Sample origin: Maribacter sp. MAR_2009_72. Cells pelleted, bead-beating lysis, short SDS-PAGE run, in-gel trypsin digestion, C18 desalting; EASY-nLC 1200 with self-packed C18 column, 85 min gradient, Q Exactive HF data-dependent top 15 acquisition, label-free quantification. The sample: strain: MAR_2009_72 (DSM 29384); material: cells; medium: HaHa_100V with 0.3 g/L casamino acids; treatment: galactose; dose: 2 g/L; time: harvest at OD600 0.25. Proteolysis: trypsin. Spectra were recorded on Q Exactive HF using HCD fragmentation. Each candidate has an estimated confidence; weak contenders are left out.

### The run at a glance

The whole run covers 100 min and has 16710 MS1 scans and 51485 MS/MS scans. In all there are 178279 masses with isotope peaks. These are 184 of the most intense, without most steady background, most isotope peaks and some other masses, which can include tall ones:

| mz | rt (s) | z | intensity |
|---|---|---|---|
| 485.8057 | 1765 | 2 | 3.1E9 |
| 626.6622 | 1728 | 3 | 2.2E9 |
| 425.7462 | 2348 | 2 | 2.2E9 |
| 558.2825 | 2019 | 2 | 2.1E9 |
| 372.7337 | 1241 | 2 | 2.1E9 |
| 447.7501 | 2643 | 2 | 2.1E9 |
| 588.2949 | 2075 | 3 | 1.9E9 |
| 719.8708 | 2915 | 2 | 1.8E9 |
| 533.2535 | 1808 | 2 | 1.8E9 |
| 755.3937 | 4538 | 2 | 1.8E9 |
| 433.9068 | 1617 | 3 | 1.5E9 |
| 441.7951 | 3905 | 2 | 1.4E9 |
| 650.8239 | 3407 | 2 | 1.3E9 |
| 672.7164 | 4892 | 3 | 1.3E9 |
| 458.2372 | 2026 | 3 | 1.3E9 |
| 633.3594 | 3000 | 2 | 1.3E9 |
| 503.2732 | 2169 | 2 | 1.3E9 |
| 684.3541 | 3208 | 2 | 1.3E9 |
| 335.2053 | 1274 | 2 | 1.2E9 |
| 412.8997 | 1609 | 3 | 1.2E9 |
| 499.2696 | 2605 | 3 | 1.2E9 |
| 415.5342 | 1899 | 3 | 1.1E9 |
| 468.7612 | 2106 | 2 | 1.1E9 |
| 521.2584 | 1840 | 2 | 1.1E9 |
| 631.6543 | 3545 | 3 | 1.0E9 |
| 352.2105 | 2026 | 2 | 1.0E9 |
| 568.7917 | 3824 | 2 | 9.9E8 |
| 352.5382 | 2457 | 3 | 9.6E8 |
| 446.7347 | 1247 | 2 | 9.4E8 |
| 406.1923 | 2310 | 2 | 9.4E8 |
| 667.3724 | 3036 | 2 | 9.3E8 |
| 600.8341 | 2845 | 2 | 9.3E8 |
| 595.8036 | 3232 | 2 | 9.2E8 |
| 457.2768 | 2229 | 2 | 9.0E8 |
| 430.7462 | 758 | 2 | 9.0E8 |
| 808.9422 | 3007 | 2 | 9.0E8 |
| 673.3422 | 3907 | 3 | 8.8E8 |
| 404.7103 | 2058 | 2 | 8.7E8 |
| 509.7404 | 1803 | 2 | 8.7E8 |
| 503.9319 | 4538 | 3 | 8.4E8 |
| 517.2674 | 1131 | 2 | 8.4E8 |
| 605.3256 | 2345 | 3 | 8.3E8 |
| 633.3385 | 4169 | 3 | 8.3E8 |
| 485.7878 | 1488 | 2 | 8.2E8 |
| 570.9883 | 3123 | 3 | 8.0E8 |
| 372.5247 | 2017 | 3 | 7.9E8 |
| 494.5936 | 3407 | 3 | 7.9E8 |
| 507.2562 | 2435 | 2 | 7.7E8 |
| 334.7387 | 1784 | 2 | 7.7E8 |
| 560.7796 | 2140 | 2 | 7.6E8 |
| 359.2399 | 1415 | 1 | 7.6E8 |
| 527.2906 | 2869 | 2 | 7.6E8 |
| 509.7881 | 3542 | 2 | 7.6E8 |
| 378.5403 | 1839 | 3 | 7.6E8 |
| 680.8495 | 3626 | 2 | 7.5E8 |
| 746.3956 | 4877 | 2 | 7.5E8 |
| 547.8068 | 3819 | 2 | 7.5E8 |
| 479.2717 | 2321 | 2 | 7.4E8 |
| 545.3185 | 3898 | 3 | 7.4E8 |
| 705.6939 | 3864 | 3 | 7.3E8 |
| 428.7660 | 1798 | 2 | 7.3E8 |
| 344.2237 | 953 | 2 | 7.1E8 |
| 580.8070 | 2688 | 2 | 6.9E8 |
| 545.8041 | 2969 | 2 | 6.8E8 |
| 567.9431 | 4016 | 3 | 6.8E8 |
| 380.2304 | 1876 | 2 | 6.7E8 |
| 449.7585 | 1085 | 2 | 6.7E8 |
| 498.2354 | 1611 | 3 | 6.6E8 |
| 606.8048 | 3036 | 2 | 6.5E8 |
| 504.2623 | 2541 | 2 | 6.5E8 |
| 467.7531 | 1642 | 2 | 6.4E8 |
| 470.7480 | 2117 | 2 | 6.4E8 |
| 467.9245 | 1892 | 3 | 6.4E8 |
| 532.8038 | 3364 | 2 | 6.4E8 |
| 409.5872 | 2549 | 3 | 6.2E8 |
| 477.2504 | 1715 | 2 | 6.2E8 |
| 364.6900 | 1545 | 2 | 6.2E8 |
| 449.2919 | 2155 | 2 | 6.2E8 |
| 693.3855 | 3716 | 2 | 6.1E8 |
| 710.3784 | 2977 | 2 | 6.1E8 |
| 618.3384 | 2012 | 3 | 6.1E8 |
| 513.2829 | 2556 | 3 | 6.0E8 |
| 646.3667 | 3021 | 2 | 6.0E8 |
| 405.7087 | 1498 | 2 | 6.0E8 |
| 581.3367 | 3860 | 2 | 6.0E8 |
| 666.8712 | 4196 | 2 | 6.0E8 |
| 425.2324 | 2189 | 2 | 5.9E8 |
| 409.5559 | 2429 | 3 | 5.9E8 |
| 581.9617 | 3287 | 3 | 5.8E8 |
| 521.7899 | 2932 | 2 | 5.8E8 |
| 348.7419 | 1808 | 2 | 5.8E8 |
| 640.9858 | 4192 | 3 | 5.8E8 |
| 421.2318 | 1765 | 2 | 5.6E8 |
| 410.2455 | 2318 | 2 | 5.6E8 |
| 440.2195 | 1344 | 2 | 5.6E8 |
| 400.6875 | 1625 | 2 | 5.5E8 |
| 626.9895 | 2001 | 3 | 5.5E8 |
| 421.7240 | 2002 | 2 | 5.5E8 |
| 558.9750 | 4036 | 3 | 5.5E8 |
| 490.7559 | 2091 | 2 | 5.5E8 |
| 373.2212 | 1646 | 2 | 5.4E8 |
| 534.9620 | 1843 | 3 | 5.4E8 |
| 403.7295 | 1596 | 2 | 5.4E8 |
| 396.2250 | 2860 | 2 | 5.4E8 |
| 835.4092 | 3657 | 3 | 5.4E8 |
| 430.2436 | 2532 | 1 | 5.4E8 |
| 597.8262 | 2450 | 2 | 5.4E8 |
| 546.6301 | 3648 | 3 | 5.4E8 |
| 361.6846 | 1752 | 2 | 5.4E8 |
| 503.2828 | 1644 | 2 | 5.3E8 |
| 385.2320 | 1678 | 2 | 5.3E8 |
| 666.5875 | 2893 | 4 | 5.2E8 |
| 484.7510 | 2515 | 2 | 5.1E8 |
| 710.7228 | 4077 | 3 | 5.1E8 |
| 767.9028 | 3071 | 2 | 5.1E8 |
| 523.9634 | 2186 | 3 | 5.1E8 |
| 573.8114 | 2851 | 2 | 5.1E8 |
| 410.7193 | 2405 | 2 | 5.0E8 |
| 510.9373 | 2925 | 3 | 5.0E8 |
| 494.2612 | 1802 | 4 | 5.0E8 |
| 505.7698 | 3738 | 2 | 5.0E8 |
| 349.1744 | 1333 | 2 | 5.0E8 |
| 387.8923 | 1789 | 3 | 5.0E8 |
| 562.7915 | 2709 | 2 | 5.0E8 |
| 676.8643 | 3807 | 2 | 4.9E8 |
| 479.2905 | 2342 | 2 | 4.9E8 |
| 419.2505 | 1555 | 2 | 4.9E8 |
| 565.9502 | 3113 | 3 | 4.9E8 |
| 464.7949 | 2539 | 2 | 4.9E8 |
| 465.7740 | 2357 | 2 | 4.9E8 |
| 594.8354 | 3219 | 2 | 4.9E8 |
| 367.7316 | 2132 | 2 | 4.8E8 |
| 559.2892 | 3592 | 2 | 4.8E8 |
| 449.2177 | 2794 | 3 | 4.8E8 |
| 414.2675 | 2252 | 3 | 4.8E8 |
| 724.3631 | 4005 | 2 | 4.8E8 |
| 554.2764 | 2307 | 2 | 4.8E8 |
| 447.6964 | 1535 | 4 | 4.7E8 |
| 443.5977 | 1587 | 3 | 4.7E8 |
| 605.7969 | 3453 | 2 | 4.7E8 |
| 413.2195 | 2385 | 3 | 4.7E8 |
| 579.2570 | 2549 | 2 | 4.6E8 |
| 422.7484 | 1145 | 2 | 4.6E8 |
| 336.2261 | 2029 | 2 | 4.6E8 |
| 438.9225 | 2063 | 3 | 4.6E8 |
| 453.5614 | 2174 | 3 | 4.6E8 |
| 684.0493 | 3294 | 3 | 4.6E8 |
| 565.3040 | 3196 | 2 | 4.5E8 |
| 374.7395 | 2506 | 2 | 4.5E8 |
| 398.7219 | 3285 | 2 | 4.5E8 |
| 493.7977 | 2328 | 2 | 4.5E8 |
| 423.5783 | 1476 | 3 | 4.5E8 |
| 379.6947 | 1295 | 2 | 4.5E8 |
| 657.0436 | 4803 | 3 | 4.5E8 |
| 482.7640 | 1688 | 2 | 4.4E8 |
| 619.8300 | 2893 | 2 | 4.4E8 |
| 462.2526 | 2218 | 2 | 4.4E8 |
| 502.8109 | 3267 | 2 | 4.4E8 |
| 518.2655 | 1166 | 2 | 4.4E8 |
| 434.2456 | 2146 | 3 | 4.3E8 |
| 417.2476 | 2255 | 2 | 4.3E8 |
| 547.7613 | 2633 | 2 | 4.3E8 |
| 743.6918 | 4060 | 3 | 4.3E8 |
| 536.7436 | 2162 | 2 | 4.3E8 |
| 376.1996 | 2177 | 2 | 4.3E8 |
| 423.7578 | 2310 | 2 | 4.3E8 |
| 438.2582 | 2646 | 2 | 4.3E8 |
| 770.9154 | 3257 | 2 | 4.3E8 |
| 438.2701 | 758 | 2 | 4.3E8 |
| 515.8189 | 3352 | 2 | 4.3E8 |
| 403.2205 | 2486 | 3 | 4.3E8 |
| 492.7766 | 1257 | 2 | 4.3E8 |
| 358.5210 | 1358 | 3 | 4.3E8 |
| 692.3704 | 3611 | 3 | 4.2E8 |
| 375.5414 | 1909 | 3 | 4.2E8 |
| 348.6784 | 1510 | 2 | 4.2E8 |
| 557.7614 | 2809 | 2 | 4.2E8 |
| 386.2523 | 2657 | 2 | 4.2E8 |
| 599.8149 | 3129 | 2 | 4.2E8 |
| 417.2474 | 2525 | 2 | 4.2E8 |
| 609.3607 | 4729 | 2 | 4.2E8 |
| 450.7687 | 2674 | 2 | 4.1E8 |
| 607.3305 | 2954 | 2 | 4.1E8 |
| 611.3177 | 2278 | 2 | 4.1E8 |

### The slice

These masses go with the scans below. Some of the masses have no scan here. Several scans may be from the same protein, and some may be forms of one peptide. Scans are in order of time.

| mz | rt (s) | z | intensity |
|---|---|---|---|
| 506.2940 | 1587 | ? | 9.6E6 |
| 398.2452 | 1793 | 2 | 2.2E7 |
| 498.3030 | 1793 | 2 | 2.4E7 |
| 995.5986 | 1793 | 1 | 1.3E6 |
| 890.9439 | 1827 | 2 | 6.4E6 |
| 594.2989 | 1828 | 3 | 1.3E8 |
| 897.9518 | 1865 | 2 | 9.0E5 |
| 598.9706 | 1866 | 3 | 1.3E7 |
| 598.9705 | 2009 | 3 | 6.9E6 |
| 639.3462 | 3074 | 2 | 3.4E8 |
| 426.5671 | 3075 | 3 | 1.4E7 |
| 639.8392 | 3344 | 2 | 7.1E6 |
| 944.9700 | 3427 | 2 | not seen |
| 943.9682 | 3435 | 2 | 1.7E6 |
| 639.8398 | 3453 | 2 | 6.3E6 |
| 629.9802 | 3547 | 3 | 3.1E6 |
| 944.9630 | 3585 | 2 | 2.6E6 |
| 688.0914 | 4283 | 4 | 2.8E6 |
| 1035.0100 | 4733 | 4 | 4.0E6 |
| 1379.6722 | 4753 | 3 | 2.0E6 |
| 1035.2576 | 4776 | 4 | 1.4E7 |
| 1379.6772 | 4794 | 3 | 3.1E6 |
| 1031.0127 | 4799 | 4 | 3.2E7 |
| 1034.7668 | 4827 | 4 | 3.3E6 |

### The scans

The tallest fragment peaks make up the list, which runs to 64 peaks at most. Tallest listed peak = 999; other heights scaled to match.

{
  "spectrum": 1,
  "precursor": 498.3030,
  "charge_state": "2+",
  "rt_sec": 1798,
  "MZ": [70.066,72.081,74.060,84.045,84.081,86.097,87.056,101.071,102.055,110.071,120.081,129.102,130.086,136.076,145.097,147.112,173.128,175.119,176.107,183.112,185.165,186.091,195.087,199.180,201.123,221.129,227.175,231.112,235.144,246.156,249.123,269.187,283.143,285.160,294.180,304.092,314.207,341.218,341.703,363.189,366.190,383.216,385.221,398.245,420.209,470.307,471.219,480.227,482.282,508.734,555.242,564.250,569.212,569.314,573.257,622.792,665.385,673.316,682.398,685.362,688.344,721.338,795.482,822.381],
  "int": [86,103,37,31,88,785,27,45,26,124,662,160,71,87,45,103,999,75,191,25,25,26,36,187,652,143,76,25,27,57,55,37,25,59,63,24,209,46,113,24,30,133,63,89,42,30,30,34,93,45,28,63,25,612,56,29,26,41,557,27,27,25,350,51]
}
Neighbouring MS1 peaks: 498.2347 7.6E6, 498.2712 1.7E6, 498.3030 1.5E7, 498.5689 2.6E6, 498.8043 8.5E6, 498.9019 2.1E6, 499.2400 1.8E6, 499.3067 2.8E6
Assigned peaks:
- y1 +R, 175.119
- y2 +A, 246.156
- y3 +H, 383.216
- y4 +V, 482.282
- y5 +S, 569.314
- y5^2, 285.160
- y6 +L, 682.398
- y6^2, 341.703
- y7 +I, 795.482
- y7^2, 398.245
- b2 +SI, 201.123
- b3 +I, 314.207
- y3-17, 366.190
- b2-18, 183.112
- a2, 173.128
- internal II-28, 199.180
- internal II, 227.175
- imm V, 72.081
- imm L/I, 86.097
- imm H, 110.071
Possible identities:
1) SIILSVHAR, 99%

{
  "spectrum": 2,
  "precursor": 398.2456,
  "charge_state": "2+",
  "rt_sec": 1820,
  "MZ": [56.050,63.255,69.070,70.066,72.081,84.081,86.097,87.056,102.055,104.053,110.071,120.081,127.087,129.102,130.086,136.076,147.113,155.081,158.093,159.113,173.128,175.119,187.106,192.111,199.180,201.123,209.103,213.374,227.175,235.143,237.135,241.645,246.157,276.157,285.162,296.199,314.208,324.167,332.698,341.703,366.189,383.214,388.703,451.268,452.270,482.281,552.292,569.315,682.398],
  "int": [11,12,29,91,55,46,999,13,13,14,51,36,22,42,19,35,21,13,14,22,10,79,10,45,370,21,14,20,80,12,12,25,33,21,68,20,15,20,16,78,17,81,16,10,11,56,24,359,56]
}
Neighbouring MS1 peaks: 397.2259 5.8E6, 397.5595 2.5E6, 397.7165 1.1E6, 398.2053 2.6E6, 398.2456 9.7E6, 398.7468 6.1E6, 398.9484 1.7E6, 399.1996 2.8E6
Compared with scan 1, this peptide measures about 200.11 Da lighter. The two peak together, so the shorter may have broken off the longer in the ion source. Recurring here: scan 1's y1, y2, y3, y4, y5, y5^2, y6 and y6^2.
Assigned peaks:
- y1 +R, 175.119
- y2 +A, 246.157
- y3 +H, 383.214
- y4 +V, 482.281
- y4^2, 241.645
- y5 +S, 569.315
- y5^2, 285.162
- y6 +L, 682.398
- y6^2, 341.703
- b2 +IL, 227.175
- b3 +S, 314.208
- y1-17, 158.093
- y3-17, 366.189
- y5-17, 552.292
- y5-18^2, 276.157
- y6-18^2, 332.698
- b3-18, 296.199
- a2, 199.180
- internal SV-28, 159.113
- internal LS-28, 173.128
- internal SV, 187.106
- internal LS, 201.123
- internal HA, 209.103
- internal VH, 237.135
- internal SVH, 324.167
- imm V, 72.081
- imm L/I, 86.097
- imm H, 110.071
Possible identities:
1) ILSVHAR, 99%

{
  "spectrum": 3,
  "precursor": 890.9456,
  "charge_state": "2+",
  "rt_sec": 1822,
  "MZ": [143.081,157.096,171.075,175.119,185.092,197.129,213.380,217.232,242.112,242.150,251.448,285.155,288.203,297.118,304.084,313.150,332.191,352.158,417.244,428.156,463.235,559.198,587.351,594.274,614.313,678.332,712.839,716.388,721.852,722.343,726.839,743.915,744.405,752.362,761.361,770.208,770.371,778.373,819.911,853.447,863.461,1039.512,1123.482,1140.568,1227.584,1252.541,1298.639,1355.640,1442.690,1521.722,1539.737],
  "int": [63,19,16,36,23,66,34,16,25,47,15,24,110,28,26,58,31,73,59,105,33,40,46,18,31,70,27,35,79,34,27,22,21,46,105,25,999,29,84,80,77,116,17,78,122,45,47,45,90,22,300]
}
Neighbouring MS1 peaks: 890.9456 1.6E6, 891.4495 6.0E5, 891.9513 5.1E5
Assigned peaks:
- y1 +R, 175.119
- y2 +L, 288.203
- y3 +E, 417.244
- y5 +AV, 587.351
- y6 +E, 716.388
- y7 +H, 853.447
- y9 +GE, 1039.512
- y10 +T, 1140.568
- y11 +S, 1227.584
- y11^2, 614.313
- y12 +A, 1298.639
- y13 +G, 1355.640
- y13^2, 678.332
- y14 +S, 1442.690
- y14^2, 721.852
- y15 +P, 1539.737
- y15^2, 770.371
- y16^2 +V, 819.911
- b2 +AA, 143.081
- b3 +V, 242.150
- y14-18^2, 712.839
- y15-18, 1521.722
- y15-18^2, 761.361
- internal PS-28, 157.096
- internal PS, 185.092
- internal VP, 197.129
- internal PSG, 242.112
- internal PSGA, 313.150
Possible identities:
1) AAVPSGASTGEHEAVELR, 99%

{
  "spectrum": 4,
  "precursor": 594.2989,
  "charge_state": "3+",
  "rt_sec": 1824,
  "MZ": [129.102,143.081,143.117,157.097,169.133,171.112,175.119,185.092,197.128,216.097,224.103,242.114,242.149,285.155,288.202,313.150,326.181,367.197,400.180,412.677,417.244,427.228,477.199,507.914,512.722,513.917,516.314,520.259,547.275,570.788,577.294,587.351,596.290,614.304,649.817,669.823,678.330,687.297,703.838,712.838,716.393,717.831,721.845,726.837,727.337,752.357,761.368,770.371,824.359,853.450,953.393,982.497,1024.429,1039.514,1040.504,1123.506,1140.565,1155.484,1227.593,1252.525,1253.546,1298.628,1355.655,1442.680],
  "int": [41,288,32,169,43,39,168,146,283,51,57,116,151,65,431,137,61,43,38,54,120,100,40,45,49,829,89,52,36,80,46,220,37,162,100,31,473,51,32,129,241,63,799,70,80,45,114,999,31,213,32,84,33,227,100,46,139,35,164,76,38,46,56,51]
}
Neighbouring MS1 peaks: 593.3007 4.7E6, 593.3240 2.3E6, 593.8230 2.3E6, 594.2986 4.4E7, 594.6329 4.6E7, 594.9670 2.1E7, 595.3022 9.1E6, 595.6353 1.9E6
The same neutral mass as scan 3, in a different charge state and at about the same time. Recurring here: that scan's y11, y11^2, y12, y13, y13^2, y14, y14^2 and y15^2.
Assigned peaks:
- y1 +R, 175.119
- y2 +L, 288.202
- y3 +E, 417.244
- y4 +V, 516.314
- y5 +A, 587.351
- y6 +E, 716.393
- y7 +H, 853.450
- y7^2, 427.228
- y8 +E, 982.497
- y9 +G, 1039.514
- y9^2, 520.259
- y10 +T, 1140.565
- y10^2, 570.788
- y11 +S, 1227.593
- y11^2, 614.304
- y12 +A, 1298.628
- y12^2, 649.817
- y13 +G, 1355.655
- y13^2, 678.330
- y14 +S, 1442.680
- y14^2, 721.845
- y15^2 +P, 770.371
- y15^3, 513.917
- b2 +AA, 143.081
- b3 +V, 242.149
- y14-18^2, 712.838
- y15-18^2, 761.368
- internal AV-28, 143.117
- internal PS-28, 157.097
- internal VP-28, 169.133
- internal AV, 171.112
- internal PS, 185.092
- internal VP, 197.128
- internal SGA, 216.097
- internal PSG-18, 224.103
- internal PSG, 242.114
- internal PSGA, 313.150
- internal PSGAS, 400.180
Possible identities:
1) AAVPSGASTGEHEAVELR, 99%

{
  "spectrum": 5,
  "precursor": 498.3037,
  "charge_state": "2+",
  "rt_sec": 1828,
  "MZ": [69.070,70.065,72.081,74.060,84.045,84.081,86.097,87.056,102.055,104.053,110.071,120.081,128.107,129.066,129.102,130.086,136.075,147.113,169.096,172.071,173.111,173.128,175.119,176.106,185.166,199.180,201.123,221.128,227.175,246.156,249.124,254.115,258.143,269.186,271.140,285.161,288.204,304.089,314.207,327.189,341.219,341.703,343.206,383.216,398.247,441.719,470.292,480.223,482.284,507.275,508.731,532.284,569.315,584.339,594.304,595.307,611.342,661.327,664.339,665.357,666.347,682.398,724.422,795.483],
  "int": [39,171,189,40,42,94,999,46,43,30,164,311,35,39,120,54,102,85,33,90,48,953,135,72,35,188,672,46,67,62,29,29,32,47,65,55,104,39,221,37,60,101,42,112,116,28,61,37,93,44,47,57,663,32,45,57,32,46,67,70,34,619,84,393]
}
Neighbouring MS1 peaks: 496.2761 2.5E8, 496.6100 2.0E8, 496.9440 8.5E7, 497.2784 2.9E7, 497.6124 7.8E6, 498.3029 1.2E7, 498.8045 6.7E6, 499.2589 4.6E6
Same precursor as scan 1. Shared peaks include that scan's y3, y4, y5, y5^2, y6, y6^2, y7 and y7^2.
Assigned peaks:
- y1 +R, 175.119
- y2 +A, 246.156
- y3 +H, 383.216
- y4 +V, 482.284
- y5 +S, 569.315
- y5^2, 285.161
- y6 +L, 682.398
- y6^2, 341.703
- y7 +I, 795.483
- y7^2, 398.247
- b2 +SI, 201.123
- b3 +I, 314.207
- a2, 173.128
- internal II-28, 199.180
- internal II, 227.175
- imm V, 72.081
- imm L/I, 86.097
- imm H, 110.071
Possible identities:
1) SIILSVHAR, 99%

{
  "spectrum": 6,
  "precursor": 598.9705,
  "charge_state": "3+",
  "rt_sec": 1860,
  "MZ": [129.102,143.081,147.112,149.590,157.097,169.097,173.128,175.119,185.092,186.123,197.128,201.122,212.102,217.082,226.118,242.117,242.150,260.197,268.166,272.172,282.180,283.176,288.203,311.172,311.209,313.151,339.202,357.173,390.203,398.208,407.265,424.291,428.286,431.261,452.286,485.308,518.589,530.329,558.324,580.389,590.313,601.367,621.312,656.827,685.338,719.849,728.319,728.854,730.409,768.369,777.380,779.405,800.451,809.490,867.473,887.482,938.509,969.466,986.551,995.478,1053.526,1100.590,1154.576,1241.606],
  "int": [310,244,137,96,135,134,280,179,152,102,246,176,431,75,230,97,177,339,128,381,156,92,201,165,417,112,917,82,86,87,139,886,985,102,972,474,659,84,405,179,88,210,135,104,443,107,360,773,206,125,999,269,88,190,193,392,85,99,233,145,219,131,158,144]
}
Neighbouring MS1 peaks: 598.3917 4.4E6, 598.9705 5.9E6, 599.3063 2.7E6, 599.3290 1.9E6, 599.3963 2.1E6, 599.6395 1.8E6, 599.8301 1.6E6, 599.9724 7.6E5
Relative to scan 3, the neutral mass is about 14.01 Da heavier. Recurring here: scan 3's b2, b3, y1 and y2. Moved by the same mass: that scan's y3 to 431.261, y5 to 601.367, y6 to 730.409, y7 to 867.473, y9 to 1053.526.
Assigned peaks:
- y1 +R, 175.119
- y2 +L, 288.203
- y3 +E[Methyl], 431.261
- y4 +V, 530.329
- y5 +A, 601.367
- y6 +E, 730.409
- y7 +H, 867.473
- y9 +GE, 1053.526
- y10 +T, 1154.576
- y11 +S, 1241.606
- y11^2, 621.312
- y12^2 +A, 656.827
- y13^2 +G, 685.338
- y14^2 +S, 728.854
- y15^2 +P, 777.380
- y15^3, 518.589
- b2 +AA, 143.081
- b3 +V, 242.150
- b4 +P, 339.202
- y14-18^2, 719.849
- y15-18^2, 768.369
- a4, 311.209
- internal AVP, 268.166
- internal PSGA, 313.151
Possible identities:
1) AAVPSGASTGEHEAVE[Methyl]LR, 90%

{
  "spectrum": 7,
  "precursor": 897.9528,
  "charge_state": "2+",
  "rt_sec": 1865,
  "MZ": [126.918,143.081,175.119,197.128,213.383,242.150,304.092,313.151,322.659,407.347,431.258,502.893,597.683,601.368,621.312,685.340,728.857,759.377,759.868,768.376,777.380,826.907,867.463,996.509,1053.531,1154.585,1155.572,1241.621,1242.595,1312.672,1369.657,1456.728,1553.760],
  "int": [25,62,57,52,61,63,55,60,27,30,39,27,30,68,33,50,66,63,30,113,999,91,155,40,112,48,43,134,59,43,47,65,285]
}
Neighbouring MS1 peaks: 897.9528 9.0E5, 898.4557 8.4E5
The same neutral mass as scan 6, at another charge and at about the same time. Recurring here: that scan's y7, y9, y10, y11, y11^2, y13^2, y14^2 and y15^2.
Assigned peaks:
- y1 +R, 175.119
- y3 +E[Methyl]L, 431.258
- y5 +AV, 601.368
- y7 +HE, 867.463
- y8 +E, 996.509
- y9 +G, 1053.531
- y10 +T, 1154.585
- y11 +S, 1241.621
- y11^2, 621.312
- y12 +A, 1312.672
- y13 +G, 1369.657
- y13^2, 685.340
- y14 +S, 1456.728
- y14^2, 728.857
- y15 +P, 1553.760
- y15^2, 777.380
- y16^2 +V, 826.907
- b2 +AA, 143.081
- b3 +V, 242.150
- y15-18^2, 768.376
- internal VP, 197.128
- internal PSGA, 313.151
Possible identities:
1) AAVPSGASTGEHEAVE[Methyl]LR, 85%
2) something unlisted, 15%

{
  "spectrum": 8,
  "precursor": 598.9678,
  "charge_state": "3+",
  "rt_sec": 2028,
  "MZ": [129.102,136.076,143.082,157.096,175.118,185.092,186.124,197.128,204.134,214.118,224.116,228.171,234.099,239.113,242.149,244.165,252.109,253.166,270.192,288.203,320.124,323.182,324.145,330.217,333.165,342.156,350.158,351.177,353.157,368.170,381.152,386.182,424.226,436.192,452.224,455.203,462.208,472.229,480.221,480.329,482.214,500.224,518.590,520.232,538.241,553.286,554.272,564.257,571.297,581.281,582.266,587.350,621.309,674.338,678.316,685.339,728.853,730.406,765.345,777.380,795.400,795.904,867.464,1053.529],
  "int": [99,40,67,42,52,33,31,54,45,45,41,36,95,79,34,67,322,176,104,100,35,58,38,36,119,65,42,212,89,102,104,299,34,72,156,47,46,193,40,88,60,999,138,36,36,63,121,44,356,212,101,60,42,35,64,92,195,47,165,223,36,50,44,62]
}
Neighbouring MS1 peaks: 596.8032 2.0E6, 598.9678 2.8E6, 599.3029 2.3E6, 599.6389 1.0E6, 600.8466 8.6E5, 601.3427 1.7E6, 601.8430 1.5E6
Same precursor as scan 6, but 3 min later. A modification may sit on another residue here, which would move the fragments between the two sites. Shared peaks include that scan's y6, y7, y9, y11^2, y13^2, y14^2, y15^2 and y15^3.
Assigned peaks:
- y1 +R, 175.118
- y2 +L, 288.203
- y5 +AVE, 587.350
- y6 +E[Methyl], 730.406
- y7 +H, 867.464
- y9 +GE, 1053.529
- y11^2 +ST, 621.309
- y13^2 +GA, 685.339
- y14^2 +S, 728.853
- y15^2 +P, 777.380
- y15^3, 518.590
- b2 +AA, 143.082
- b3 +V, 242.149
- y2-18, 270.192
Possible identities:
1) AAVPSGASTGEHE[Methyl]AVELR, 85%
2) something unlisted, 15%

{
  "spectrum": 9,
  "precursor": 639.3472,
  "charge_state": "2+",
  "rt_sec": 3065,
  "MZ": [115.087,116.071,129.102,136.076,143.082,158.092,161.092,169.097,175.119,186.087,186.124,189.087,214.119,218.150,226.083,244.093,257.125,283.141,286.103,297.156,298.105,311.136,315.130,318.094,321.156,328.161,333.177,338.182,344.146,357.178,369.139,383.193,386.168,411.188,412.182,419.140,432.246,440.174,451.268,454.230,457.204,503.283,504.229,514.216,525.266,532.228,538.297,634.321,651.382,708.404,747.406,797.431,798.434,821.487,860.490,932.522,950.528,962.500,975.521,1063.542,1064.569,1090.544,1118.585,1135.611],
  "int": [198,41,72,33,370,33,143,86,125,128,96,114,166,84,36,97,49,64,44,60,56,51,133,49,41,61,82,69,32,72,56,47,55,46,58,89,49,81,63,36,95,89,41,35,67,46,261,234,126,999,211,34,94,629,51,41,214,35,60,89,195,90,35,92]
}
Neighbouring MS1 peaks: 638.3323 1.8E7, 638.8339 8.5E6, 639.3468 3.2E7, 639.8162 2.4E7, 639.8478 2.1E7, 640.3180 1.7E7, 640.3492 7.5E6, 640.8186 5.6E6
Assigned peaks:
- y1 +R, 175.119
- y2 +Y, 338.182
- y3 +L, 451.268
- y4 +S, 538.297
- y5 +I, 651.382
- y6 +G, 708.404
- y7 +L, 821.487
- y8 +E, 950.528
- y9 +N, 1064.569
- y10 +A, 1135.611
- b2 +AA, 143.082
- b3 +A, 214.119
- b4 +N, 328.161
- b5 +E, 457.204
- y1-17, 158.092
- y2-17, 321.156
- y8-18, 932.522
- y10-17, 1118.585
- b4-17, 311.136
- b5-17, 440.174
- a2, 115.087
- a3, 186.124
- internal AN, 186.087
- internal NE-18, 226.083
- internal NE, 244.093
- internal AAN, 257.125
- internal ANE, 315.130
- internal NEL, 357.178
- internal AANE, 386.168
- imm Y, 136.076
Possible identities:
1) AAANELGISLYR, 50%
2) AAANELGLSLYR, 50%
Likely co-fragmented peptide: TSDDLIMAVDAK [z=2] - b2 189.087, y2 218.150, y3 333.177, b4 419.140, y4 432.246, y5 503.283, b5 532.228, y6 634.321, y7 747.406, y8 860.490, y9 975.521, y10 1090.544

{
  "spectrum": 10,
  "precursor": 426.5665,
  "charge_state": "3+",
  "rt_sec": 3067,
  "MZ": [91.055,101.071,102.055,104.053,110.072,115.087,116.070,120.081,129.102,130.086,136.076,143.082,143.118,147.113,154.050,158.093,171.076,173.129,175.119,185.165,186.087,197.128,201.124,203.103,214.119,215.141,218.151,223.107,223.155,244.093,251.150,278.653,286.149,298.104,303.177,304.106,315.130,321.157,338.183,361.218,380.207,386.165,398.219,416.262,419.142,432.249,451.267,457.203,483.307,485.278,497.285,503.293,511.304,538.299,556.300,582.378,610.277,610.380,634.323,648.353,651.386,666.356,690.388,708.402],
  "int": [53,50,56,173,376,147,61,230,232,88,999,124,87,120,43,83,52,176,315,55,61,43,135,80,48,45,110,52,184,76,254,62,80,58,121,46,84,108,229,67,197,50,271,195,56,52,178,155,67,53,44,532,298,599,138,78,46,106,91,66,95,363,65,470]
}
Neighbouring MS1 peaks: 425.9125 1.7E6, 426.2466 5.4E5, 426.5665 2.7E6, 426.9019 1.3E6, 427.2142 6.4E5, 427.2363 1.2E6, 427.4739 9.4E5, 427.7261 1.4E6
Assigned peaks:
- y1 +R, 175.119
- y2 +Y, 338.183
- y3 +L, 451.267
- y4 +S, 538.299
- y5 +I, 651.386
- y6 +G, 708.402
- b2 +AA, 143.082
- b3 +A, 214.119
- b5 +NE, 457.203
- y1-17, 158.093
- y2-17, 321.157
- y6-18, 690.388
- a2, 115.087
- internal ANE, 315.130
- internal AANE, 386.165
- imm E, 102.055
- imm Y, 136.076
Possible identities:
1) AAANELGISLYR, 50%
2) AAANELGLSLYR, 50%

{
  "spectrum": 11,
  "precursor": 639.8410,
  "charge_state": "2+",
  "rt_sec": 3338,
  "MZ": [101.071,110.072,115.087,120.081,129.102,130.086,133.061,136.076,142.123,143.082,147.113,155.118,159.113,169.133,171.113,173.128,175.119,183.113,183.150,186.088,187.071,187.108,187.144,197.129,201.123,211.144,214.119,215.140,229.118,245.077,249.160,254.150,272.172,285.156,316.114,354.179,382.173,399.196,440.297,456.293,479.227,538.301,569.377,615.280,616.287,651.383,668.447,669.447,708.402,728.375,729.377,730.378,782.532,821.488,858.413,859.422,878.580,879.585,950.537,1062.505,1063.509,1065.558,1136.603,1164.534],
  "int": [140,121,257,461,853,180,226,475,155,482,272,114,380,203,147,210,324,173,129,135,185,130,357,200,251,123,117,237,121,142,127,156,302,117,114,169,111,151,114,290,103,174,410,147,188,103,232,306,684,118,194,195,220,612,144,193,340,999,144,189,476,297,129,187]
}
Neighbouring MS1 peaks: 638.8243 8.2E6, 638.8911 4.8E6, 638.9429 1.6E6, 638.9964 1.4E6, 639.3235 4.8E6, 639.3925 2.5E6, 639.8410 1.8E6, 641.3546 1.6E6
Assigned peaks:
- y1 +R, 175.119
- y4 +SLY, 538.301
- y5 +I, 651.383
- y6 +G, 708.402
- y7 +L, 821.488
- y8 +E, 950.537
- y9 +N[Deamidated], 1065.558
- y10 +A, 1136.603
- b2 +AA, 143.082
- b3 +A, 214.119
- a2, 115.087
- internal AN[Deamidated]E, 316.114
- imm Y, 136.076
Possible identities:
1) AAAN[Deamidated]ELGISLYR, 90%

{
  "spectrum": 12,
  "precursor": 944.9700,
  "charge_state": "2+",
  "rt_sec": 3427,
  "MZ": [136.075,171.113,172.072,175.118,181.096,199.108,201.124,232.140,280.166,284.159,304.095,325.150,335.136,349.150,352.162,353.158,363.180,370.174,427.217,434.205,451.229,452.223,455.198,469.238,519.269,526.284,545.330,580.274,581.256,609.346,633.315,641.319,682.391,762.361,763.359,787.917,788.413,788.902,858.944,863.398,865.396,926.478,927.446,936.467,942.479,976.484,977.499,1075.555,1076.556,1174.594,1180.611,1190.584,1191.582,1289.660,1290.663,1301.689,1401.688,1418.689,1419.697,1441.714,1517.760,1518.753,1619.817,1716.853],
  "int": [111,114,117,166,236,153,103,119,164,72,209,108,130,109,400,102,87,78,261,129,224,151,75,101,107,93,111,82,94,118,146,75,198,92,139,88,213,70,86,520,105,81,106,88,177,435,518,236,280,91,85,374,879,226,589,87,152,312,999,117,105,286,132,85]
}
Assigned peaks:
- y1 +R, 175.118
- y2 +G, 232.140
- y3 +M, 363.180
- y5 +GV, 519.269
- y6 +N, 633.315
- y7 +E, 762.361
- y8 +T, 863.398
- y9 +I, 976.484
- y10 +V, 1075.555
- y11 +D, 1190.584
- y12 +V, 1289.660
- y13 +E, 1418.689
- y14 +V, 1517.760
- b2 +GN, 172.072
- b4 +PT, 370.174
- b5 +V, 469.238
- b4-18, 352.162
- b5-18, 451.229
- b6-18, 580.274
- b6-17, 581.256
- internal PTVE, 427.217
- internal PTVEV, 526.284
- y7 iso1, 763.359
- y10 iso1, 1076.556
- y11 iso1, 1191.582
- y12 iso1, 1290.663
- y13 iso1, 1419.697
- y14 iso1, 1518.753
Possible identities:
1) GNPTVEVDVITENGVMGR isolated at M+2, 99%

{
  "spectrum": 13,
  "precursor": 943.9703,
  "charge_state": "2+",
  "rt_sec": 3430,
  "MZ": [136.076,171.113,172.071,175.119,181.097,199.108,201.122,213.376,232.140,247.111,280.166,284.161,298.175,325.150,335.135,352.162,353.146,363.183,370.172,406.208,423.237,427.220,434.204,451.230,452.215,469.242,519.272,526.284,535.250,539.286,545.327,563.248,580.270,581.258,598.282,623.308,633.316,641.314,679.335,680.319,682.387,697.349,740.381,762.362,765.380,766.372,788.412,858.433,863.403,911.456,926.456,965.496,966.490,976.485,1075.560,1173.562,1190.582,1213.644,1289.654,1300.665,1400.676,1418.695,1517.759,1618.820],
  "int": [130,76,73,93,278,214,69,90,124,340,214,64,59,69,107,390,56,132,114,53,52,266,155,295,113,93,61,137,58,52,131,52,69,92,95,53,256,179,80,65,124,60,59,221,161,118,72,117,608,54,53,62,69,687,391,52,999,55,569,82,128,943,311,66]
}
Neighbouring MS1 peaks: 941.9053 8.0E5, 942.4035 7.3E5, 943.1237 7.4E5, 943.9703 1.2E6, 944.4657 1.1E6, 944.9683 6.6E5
Assigned peaks:
- y1 +R, 175.119
- y2 +G, 232.140
- y3 +M, 363.183
- y5 +GV, 519.272
- y6 +N, 633.316
- y7 +E, 762.362
- y8 +T, 863.403
- y9 +I, 976.485
- y10 +V, 1075.560
- y11 +D, 1190.582
- y12 +V, 1289.654
- y13 +E, 1418.695
- y14 +V, 1517.759
- y15 +T, 1618.820
- y16^2 +P, 858.433
- b2 +GN, 172.071
- b4 +PT, 370.172
- b5 +V, 469.242
- b6 +E, 598.282
- b7 +V, 697.349
- b9 +DV, 911.456
- y11-17, 1173.562
- y13-18, 1400.676
- b4-18, 352.162
- b4-17, 353.146
- b5-18, 451.230
- b5-17, 452.215
- b6-18, 580.270
- b6-17, 581.258
- b7-18, 679.335
- b7-17, 680.319
- internal PT-28, 171.113
- internal PT-18, 181.097
- internal PT, 199.108
- internal TV, 201.122
- internal PTV-18, 280.166
- internal PTV, 298.175
- internal PTVE, 427.220
- internal PTVEV, 526.284
- internal PTVEVD, 641.314
Possible identities:
1) GNPTVEVDVITENGVMGR, 99%

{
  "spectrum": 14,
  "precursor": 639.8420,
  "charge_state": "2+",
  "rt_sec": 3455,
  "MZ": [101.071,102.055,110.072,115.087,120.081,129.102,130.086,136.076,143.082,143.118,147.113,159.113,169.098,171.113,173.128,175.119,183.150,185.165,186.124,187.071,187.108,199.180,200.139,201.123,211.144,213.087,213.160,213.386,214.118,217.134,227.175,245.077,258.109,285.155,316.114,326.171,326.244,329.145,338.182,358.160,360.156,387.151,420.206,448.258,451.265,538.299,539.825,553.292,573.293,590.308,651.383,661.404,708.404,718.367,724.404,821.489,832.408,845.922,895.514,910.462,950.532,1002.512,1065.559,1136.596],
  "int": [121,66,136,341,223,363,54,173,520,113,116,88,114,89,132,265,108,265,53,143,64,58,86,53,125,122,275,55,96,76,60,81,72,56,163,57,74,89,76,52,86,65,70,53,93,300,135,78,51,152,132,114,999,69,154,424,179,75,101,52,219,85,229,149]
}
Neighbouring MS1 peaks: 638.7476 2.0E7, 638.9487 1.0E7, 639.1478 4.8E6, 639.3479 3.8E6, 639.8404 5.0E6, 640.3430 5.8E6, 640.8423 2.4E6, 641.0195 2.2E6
Assigned peaks:
- y1 +R, 175.119
- y2 +Y, 338.182
- y3 +L, 451.265
- y4 +S, 538.299
- y5 +I, 651.383
- y6 +G, 708.404
- y7 +L, 821.489
- y8 +E, 950.532
- y9 +N[Deamidated], 1065.559
- y10 +A, 1136.596
- b2 +AA, 143.082
- b3 +A, 214.118
- b4 +N[Deamidated], 329.145
- a2, 115.087
- a3, 186.124
- internal LG-28, 143.118
- internal LG, 171.113
- internal IS-28, 173.128
- internal AN[Deamidated], 187.071
- internal IS, 201.123
- internal N[Deamidated]E, 245.077
- internal AAN[Deamidated], 258.109
- internal AN[Deamidated]E, 316.114
- internal N[Deamidated]EL, 358.160
- internal AAN[Deamidated]E, 387.151
- imm E, 102.055
- imm Y, 136.076
Possible identities:
1) AAAN[Deamidated]ELGISLYR, 50%
2) AAAN[Deamidated]ELGLSLYR, 50%

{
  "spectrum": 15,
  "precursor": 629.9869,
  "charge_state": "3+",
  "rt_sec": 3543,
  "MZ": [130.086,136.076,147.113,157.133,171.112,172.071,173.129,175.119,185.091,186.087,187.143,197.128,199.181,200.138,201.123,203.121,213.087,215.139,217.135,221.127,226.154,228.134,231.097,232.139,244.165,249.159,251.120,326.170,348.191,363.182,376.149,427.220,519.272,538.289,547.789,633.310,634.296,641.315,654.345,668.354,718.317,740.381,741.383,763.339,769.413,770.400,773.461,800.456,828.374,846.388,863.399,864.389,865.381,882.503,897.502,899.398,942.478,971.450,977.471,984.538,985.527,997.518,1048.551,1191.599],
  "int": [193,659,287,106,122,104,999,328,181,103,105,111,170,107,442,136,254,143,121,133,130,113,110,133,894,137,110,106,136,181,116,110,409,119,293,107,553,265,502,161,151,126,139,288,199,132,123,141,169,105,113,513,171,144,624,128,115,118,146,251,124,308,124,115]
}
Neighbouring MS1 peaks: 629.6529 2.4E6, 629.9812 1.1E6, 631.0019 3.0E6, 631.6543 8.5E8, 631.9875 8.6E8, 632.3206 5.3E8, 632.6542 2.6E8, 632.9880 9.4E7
Against scan 13, the neutral mass is about 1.01 Da heavier. Recurring here: that scan's b2, y1, y2, y3 and y5.
Assigned peaks:
- y1 +R, 175.119
- y2 +G, 232.139
- y3 +M, 363.182
- y5 +GV, 519.272
- y6 +N[Deamidated], 634.296
- y7 +E, 763.339
- y8 +T, 864.389
- y9 +I, 977.471
- b2 +GN, 172.071
- y8-18, 846.388
Possible identities:
1) GNPTVEVDVITEN[Deamidated]GVMGR, 80%
2) something unlisted, 20%

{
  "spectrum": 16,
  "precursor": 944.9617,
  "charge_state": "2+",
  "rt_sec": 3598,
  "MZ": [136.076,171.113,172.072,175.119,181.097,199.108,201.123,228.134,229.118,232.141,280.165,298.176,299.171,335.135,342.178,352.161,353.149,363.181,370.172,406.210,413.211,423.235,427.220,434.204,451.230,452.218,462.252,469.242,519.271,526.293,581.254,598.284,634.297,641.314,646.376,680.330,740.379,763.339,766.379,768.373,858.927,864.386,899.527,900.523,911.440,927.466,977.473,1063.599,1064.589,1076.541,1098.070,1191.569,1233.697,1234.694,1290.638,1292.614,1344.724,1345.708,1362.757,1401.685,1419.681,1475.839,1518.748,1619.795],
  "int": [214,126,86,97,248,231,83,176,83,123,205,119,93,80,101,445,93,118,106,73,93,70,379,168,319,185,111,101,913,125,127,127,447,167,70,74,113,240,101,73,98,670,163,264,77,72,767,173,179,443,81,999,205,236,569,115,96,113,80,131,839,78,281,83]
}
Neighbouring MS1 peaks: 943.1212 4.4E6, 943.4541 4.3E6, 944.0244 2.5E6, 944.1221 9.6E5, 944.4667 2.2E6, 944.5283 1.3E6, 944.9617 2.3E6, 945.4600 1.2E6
Assigned peaks:
- y1 +R, 175.119
- y2 +G, 232.141
- b2 +GN, 172.072
- b4 +PT, 370.172
- b5 +V, 469.242
- b6 +E, 598.284
- b9 +VDV, 911.440
- b4-18, 352.161
- b4-17, 353.149
- b5-18, 451.230
- b5-17, 452.218
- b6-17, 581.254
- b7-17, 680.330
- a4, 342.178
Possible identities:
1) GNPTVEVDVVTENGVM[Oxidation]GR, 80%
2) something unlisted, 20%

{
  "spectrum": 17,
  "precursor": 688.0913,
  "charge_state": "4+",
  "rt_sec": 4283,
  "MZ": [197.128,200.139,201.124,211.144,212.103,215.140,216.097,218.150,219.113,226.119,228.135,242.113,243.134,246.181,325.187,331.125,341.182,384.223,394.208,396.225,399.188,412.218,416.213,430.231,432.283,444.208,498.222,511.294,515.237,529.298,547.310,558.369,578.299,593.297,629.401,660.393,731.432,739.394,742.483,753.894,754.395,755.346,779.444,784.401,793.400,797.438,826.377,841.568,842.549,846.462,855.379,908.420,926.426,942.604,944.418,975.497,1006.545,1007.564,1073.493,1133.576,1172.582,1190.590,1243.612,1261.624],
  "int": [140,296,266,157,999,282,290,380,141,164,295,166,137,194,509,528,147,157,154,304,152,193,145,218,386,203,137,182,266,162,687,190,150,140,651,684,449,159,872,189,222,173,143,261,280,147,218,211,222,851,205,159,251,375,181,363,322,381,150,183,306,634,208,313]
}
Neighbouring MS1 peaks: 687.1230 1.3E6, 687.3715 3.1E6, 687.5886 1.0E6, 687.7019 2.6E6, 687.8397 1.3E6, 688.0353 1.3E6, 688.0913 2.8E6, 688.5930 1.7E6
Assigned peaks:
- y2 +AK, 218.150
- y4 +TI, 432.283
- y5 +D, 547.310
- y6 +L, 660.393
- y7 +A, 731.432
- y8 +D, 846.462
- y9 +E, 975.497
- y11 +GT, 1133.576
- y12 +G, 1190.590
- y13 +A, 1261.624
- y16^2 +PNL, 793.400
- b5, 430.231
- b6 +V, 529.298
- b11, 944.418
- y2-18, 200.139
- y2-17, 201.124
- y12-18, 1172.582
- y13-18, 1243.612
- y16-18^2, 784.401
- b4-18, 341.182
- b5-18, 412.218
- b6-18, 511.294
- b11-18, 926.426
- b12-18, 1073.493
- internal TI-18, 197.128
- internal PN, 212.103
- internal TI, 215.140
- internal GGT, 216.097
- internal FA, 219.113
- internal NL, 228.135
- internal PNL, 325.187
- internal APNL, 396.225
Possible identities:
1) GLSTAVGDEGGFAPNLAGGTEDALDTIAK isolated at M+2, 98%

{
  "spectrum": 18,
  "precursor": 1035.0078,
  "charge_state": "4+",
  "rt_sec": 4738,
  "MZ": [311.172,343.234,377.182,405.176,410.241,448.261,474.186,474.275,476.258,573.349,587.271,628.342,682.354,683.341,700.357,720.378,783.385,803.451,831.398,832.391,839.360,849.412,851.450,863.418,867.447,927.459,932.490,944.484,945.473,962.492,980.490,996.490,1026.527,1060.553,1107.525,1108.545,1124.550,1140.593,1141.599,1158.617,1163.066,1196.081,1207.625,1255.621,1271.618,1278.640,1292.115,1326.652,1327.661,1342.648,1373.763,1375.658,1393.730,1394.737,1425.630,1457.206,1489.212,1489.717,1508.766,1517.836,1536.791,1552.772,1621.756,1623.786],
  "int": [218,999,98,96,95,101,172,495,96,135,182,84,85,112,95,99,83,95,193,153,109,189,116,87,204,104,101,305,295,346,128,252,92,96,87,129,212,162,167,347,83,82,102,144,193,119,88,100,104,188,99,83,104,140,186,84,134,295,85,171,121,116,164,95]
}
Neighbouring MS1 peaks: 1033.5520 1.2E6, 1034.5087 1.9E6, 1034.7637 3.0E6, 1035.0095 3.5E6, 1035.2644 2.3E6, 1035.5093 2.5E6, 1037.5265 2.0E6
Assigned peaks:
- y3 +PVK, 343.234
- y4 +M, 474.275
- y5 +V, 573.349
- y6 +M[Oxidation], 720.378
- y7 +F, 867.447
- y8 +E, 996.490
- y9 +Q, 1124.550
- y10 +F, 1271.618
- y11 +A, 1342.648
- y22^2, 1196.081
- y27^2, 1489.212
- b4, 377.182
- b9, 849.412
- b10 +L, 962.492
- b12 +PV, 1158.617
- b26^2, 1292.115
- y7-64, 803.451
- y8-64, 932.490
- y9-64, 1060.553
- y9-17, 1107.525
- y10-64, 1207.625
- y27-64^2, 1457.206
- b9-18, 831.398
- b9-17, 832.391
- b10-18, 944.484
- b10-17, 945.473
- b12-17, 1141.599
- internal FQE, 405.176
- internal PMMN, 474.186
- internal PMMNI, 587.271
- internal PMMNII, 700.357
- y27^2 iso1, 1489.717
Possible identities:
1) YVGGVSANTLPVPMMNIINGGSHSDAPIAFQEFM[Oxidation]VMPVK isolated at M+2, 90%

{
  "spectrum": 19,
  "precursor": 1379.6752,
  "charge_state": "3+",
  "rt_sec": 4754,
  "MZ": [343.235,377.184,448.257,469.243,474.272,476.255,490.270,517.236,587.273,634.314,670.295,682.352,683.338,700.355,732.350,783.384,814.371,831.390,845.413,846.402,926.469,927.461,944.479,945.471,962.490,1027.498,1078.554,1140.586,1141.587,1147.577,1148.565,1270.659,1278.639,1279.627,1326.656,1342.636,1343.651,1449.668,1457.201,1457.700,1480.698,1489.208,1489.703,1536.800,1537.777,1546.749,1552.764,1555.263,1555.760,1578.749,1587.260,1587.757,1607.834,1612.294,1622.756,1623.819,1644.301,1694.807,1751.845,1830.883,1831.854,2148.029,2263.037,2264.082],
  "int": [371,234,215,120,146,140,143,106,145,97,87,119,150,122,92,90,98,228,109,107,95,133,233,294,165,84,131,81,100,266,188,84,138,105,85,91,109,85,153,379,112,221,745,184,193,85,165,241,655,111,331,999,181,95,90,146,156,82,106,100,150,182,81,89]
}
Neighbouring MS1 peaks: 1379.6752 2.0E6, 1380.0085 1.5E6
Assigned peaks:
- y3 +PVK, 343.235
- y4 +M, 474.272
- y11, 1326.656
- y13 +PI, 1536.800
- y14 +A, 1607.834
- y20, 2148.029
- y21 +N[Deamidated], 2263.037
- y27^2, 1489.703
- y29^2 +PV, 1587.757
- y30^2 +L, 1644.301
- y31^2 +T, 1694.807
- y32^2 +N, 1751.845
- y34^2 +SA, 1830.883
- b4, 377.184
- b5 +V, 476.255
- b7 +SA, 634.314
- b10 +NTL, 962.490
- b31^2, 1578.749
- b35^2, 1831.854
- y27-64^2, 1457.700
- y27-18^2, 1480.698
- y29-64^2, 1555.760
- y30-64^2, 1612.294
- b9-18, 831.390
- b10-18, 944.479
- b10-17, 945.471
- b12-18, 1140.586
- b12-17, 1141.587
- a5, 448.257
Possible identities:
1) YVGGVSANTLPVPM[Oxidation]MNIIN[Deamidated]GGSHSDAPIAFQEFMVMPVK isolated at M+1, 85%
2) YVGGVSANTLPVPM[Oxidation]MN[Deamidated]IINGGSHSDAPIAFQEFMVMPVK isolated at M+1, 5%

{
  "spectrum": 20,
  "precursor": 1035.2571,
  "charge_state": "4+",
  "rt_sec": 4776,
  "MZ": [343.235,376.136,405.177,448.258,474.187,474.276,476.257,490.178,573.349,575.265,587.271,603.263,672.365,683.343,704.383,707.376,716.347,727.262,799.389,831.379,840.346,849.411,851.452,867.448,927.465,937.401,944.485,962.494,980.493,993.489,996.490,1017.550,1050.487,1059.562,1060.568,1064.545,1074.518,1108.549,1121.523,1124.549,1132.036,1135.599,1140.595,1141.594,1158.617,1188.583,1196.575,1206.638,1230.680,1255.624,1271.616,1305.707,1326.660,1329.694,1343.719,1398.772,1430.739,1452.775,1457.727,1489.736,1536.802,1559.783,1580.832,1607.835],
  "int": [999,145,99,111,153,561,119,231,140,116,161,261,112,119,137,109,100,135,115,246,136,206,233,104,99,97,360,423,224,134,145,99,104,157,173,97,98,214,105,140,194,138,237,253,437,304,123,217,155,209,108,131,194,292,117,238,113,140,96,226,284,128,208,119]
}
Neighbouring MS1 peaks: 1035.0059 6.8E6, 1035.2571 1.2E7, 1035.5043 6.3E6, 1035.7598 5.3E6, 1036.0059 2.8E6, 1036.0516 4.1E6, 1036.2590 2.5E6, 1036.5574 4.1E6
Assigned peaks:
- y3 +PVK, 343.235
- y4 +M, 474.276
- y5 +V, 573.349
- y6 +M, 704.383
- y7 +F, 851.452
- y8 +E, 980.493
- y9 +Q, 1108.549
- y10 +F, 1255.624
- y11 +A, 1326.660
- y13 +PI, 1536.802
- y14 +A, 1607.835
- y20^2, 1074.518
- y21^2 +N[Deamidated], 1132.036
- y22^2 +I, 1188.583
- b5, 476.257
- b9, 849.411
- b10 +L, 962.494
- b11 +P, 1059.562
- b12 +V, 1158.617
- b10-18, 944.485
- b12-18, 1140.595
- b12-17, 1141.594
- a5, 448.258
- internal PM[Oxidation]M, 376.136
- internal FQE, 405.177
- internal PM[Oxidation]MN, 490.178
- internal PM[Oxidation]MNI, 603.263
- internal PM[Oxidation]MNII, 716.347
- b11 iso1, 1060.568
Possible identities:
1) YVGGVSANTLPVPM[Oxidation]MNIIN[Deamidated]GGSHSDAPIAFQEFMVMPVK isolated at M+2, 90%

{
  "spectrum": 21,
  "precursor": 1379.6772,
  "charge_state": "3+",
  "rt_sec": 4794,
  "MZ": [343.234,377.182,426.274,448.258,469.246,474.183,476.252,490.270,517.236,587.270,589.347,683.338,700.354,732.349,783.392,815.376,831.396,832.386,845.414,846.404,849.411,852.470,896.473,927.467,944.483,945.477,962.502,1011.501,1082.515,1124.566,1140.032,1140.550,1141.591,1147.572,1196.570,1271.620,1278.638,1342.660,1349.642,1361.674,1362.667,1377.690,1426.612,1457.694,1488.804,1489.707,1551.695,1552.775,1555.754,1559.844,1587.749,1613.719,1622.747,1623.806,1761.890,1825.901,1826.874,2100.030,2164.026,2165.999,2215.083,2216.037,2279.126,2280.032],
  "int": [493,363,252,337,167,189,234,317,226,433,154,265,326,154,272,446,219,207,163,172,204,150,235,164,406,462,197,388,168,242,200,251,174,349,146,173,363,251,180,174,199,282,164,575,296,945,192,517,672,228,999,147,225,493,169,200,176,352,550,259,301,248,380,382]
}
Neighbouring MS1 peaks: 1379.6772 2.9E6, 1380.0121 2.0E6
Assigned peaks:
- y3 +PVK, 343.234
- y4 +M[Oxidation], 490.270
- y5 +V, 589.347
- y9, 1124.566
- y10 +F, 1271.620
- y11 +A, 1342.660
- y13 +PI, 1552.775
- y16 +SDA, 1825.901
- y20, 2164.026
- y20^2, 1082.515
- y21^2 +N[Deamidated], 1140.032
- y22^2 +I, 1196.570
- y27^2, 1489.707
- y29^2 +PV, 1587.749
- b4, 377.182
- b5 +V, 476.252
- b9, 849.411
- b10 +L, 962.502
- y4-64, 426.274
- y13-64, 1488.804
- y16-64, 1761.890
- y20-64, 2100.030
- b9-18, 831.396
- b9-17, 832.386
- b10-18, 944.483
- b10-17, 945.477
- b12-17, 1141.591
- b23-17^2, 1147.572
- a5, 448.258
- internal PMMN, 474.183
- internal PMMNI, 587.270
- internal PMMNII, 700.354
Possible identities:
1) YVGGVSANTLPVPMMNIIN[Deamidated]GGSHSDAPIAFQEFMVM[Oxidation]PVK isolated at M+1, 90%

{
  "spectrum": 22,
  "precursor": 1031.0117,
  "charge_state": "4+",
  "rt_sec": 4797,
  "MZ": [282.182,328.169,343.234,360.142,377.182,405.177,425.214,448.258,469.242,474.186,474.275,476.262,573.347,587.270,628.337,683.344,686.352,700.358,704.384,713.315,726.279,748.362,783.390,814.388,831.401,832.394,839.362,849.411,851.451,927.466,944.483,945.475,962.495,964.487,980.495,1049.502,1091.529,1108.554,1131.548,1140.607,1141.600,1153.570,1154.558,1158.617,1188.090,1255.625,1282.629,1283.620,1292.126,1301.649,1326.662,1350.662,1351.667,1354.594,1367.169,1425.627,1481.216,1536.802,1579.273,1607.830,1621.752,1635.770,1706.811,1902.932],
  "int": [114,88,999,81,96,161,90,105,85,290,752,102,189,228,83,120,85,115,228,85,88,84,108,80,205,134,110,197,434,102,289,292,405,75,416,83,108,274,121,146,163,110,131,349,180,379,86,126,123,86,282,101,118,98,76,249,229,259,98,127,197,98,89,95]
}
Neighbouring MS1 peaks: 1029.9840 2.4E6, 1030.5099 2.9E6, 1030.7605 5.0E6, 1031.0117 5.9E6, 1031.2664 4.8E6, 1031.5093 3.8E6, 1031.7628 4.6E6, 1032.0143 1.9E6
Assigned peaks:
- y3 +PVK, 343.234
- y4 +M, 474.275
- y5 +V, 573.347
- y6 +M, 704.384
- y7 +F, 851.451
- y8 +E, 980.495
- y9 +Q, 1108.554
- y10 +F, 1255.625
- y11 +A, 1326.662
- y13 +PI, 1536.802
- y14 +A, 1607.830
- y21^2, 1131.548
- y22^2 +I, 1188.090
- y24^2 +NI, 1301.649
- y25^2 +M, 1367.169
- y27^2 +PM, 1481.216
- y29^2 +PV, 1579.273
- b4, 377.182
- b8, 748.362
- b9 +T, 849.411
- b10 +L, 962.495
- b12 +PV, 1158.617
- b26^2, 1292.126
- y9-17, 1091.529
- b9-18, 831.401
- b10-18, 944.483
- b10-17, 945.475
- b12-18, 1140.607
- b12-17, 1141.600
- b26-17^2, 1283.620
- internal API, 282.182
- internal VPM, 328.169
- internal PMM, 360.142
- internal FQE, 405.177
- internal PMMN, 474.186
- internal PMMNI, 587.270
- internal PIAFQE, 686.352
- internal PMMNII, 700.358
Possible identities:
1) YVGGVSANTLPVPMMNIINGGSHSDAPIAFQEFMVMPVK isolated at M+2, 99%

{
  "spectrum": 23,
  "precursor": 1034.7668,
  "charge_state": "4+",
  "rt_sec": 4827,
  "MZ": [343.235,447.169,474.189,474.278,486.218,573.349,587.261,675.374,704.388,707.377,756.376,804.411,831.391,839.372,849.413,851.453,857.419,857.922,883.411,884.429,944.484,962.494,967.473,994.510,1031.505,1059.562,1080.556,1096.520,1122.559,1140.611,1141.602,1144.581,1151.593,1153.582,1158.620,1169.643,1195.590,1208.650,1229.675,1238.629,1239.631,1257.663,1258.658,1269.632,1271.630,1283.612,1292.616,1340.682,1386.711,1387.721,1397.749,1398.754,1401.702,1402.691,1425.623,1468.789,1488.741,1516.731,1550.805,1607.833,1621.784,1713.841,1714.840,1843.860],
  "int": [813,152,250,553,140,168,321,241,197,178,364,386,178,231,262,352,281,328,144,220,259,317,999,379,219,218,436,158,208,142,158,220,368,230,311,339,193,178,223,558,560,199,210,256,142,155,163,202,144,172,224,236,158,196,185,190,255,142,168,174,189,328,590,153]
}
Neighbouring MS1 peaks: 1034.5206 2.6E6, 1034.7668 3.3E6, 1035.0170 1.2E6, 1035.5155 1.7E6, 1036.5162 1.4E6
Assigned peaks:
- y3 +PVK, 343.235
- y4 +M, 474.278
- y5 +V, 573.349
- y6 +M, 704.388
- y7 +F, 851.453
- y14, 1607.833
- y14^2, 804.411
- b9, 849.413
- b10 +L, 962.494
- b11 +P, 1059.562
- b12 +V, 1158.620
- b14 +PM, 1386.711
- b9-18, 831.391
- b10-18, 944.484
- b12-18, 1140.611
- b12-17, 1141.602
- b13-17, 1238.629
- b15-17, 1516.731
- b13-17 iso1, 1239.631
- b14 iso1, 1387.721
Possible identities:
1) YVGGVSANTLPVPMM[Oxidation]NIINGGSHSDAPIAFQEFMVMPVK isolated at M+1, 50%
2) YVGGVSANTLPVPM[Oxidation]MNIINGGSHSDAPIAFQEFMVMPVK isolated at M+1, 30%
3) YVGGVSANTLPVPM[Oxidation]MNIIN[Deamidated]GGSHSDAPIAFQEFMVMPVK, 5%

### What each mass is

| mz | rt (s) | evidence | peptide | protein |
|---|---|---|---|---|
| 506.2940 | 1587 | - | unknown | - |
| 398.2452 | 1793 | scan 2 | ILSVHAR | a variant or close relative of eno |
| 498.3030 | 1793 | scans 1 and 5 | SIILSVHAR | a variant or close relative of eno |
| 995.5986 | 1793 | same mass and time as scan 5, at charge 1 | SIILSVHAR | a variant or close relative of eno |
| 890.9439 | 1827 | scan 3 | AAVPSGASTGEHEAVELR | eno |
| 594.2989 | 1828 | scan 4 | AAVPSGASTGEHEAVELR | eno |
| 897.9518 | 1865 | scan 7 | AAVPSGASTGEHEAVE[Methyl]LR | eno |
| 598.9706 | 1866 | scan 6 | AAVPSGASTGEHEAVE[Methyl]LR | eno |
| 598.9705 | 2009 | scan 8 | AAVPSGASTGEHE[Methyl]AVELR | eno |
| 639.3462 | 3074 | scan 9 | AAANELGISLYR (I or L uncertain) | a variant or close relative of eno |
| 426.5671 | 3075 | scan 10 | AAANELGISLYR (I or L uncertain) | a variant or close relative of eno |
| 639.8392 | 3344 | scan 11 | AAAN[Deamidated]ELGISLYR | a variant or close relative of eno |
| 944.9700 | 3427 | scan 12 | GNPTVEVDVITENGVMGR isolated at M+2 | a variant or close relative of eno |
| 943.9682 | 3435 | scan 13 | GNPTVEVDVITENGVMGR | a variant or close relative of eno |
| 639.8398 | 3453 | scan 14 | AAAN[Deamidated]ELGISLYR (I or L uncertain) | a variant or close relative of eno |
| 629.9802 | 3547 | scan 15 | GNPTVEVDVITEN[Deamidated]GVMGR (uncertain) | a variant or close relative of eno, if the peptide is right |
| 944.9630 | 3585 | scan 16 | GNPTVEVDVVTENGVM[Oxidation]GR (uncertain) | eno, if the peptide is right |
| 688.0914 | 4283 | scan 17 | GLSTAVGDEGGFAPNLAGGTEDALDTIAK isolated at M+2 | eno |
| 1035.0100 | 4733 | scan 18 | YVGGVSANTLPVPMMNIINGGSHSDAPIAFQEFM[Oxidation]VMPVK isolated at M+2 | a variant or close relative of eno |
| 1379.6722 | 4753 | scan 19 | YVGGVSANTLPVPM[Oxidation]MNIIN[Deamidated]GGSHSDAPIAFQEFMVMPVK isolated at M+1 | a variant or close relative of eno |
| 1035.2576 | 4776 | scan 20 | YVGGVSANTLPVPM[Oxidation]MNIIN[Deamidated]GGSHSDAPIAFQEFMVMPVK isolated at M+2 | a variant or close relative of eno |
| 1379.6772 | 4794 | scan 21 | YVGGVSANTLPVPMMNIIN[Deamidated]GGSHSDAPIAFQEFMVM[Oxidation]PVK isolated at M+1 | a variant or close relative of eno |
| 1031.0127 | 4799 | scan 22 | YVGGVSANTLPVPMMNIINGGSHSDAPIAFQEFMVMPVK isolated at M+2 | a variant or close relative of eno |
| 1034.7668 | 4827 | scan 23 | YVGGVSANTLPVPMM[Oxidation]NIINGGSHSDAPIAFQEFMVMPVK isolated at M+1 (modification uncertain) | a variant or close relative of eno |

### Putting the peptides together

- Scans 1, 2, 3, 4, 5, 6, 7, 8, 9, 10, 11, 12, 13, 14, 17, 18, 19, 20, 21, 22 and 23: 7 peptides of Enolase (eno, A0A1H4NCQ0, Maribacter dokdonensis) or of its close relatives. Scans 15 and 16 may belong here too.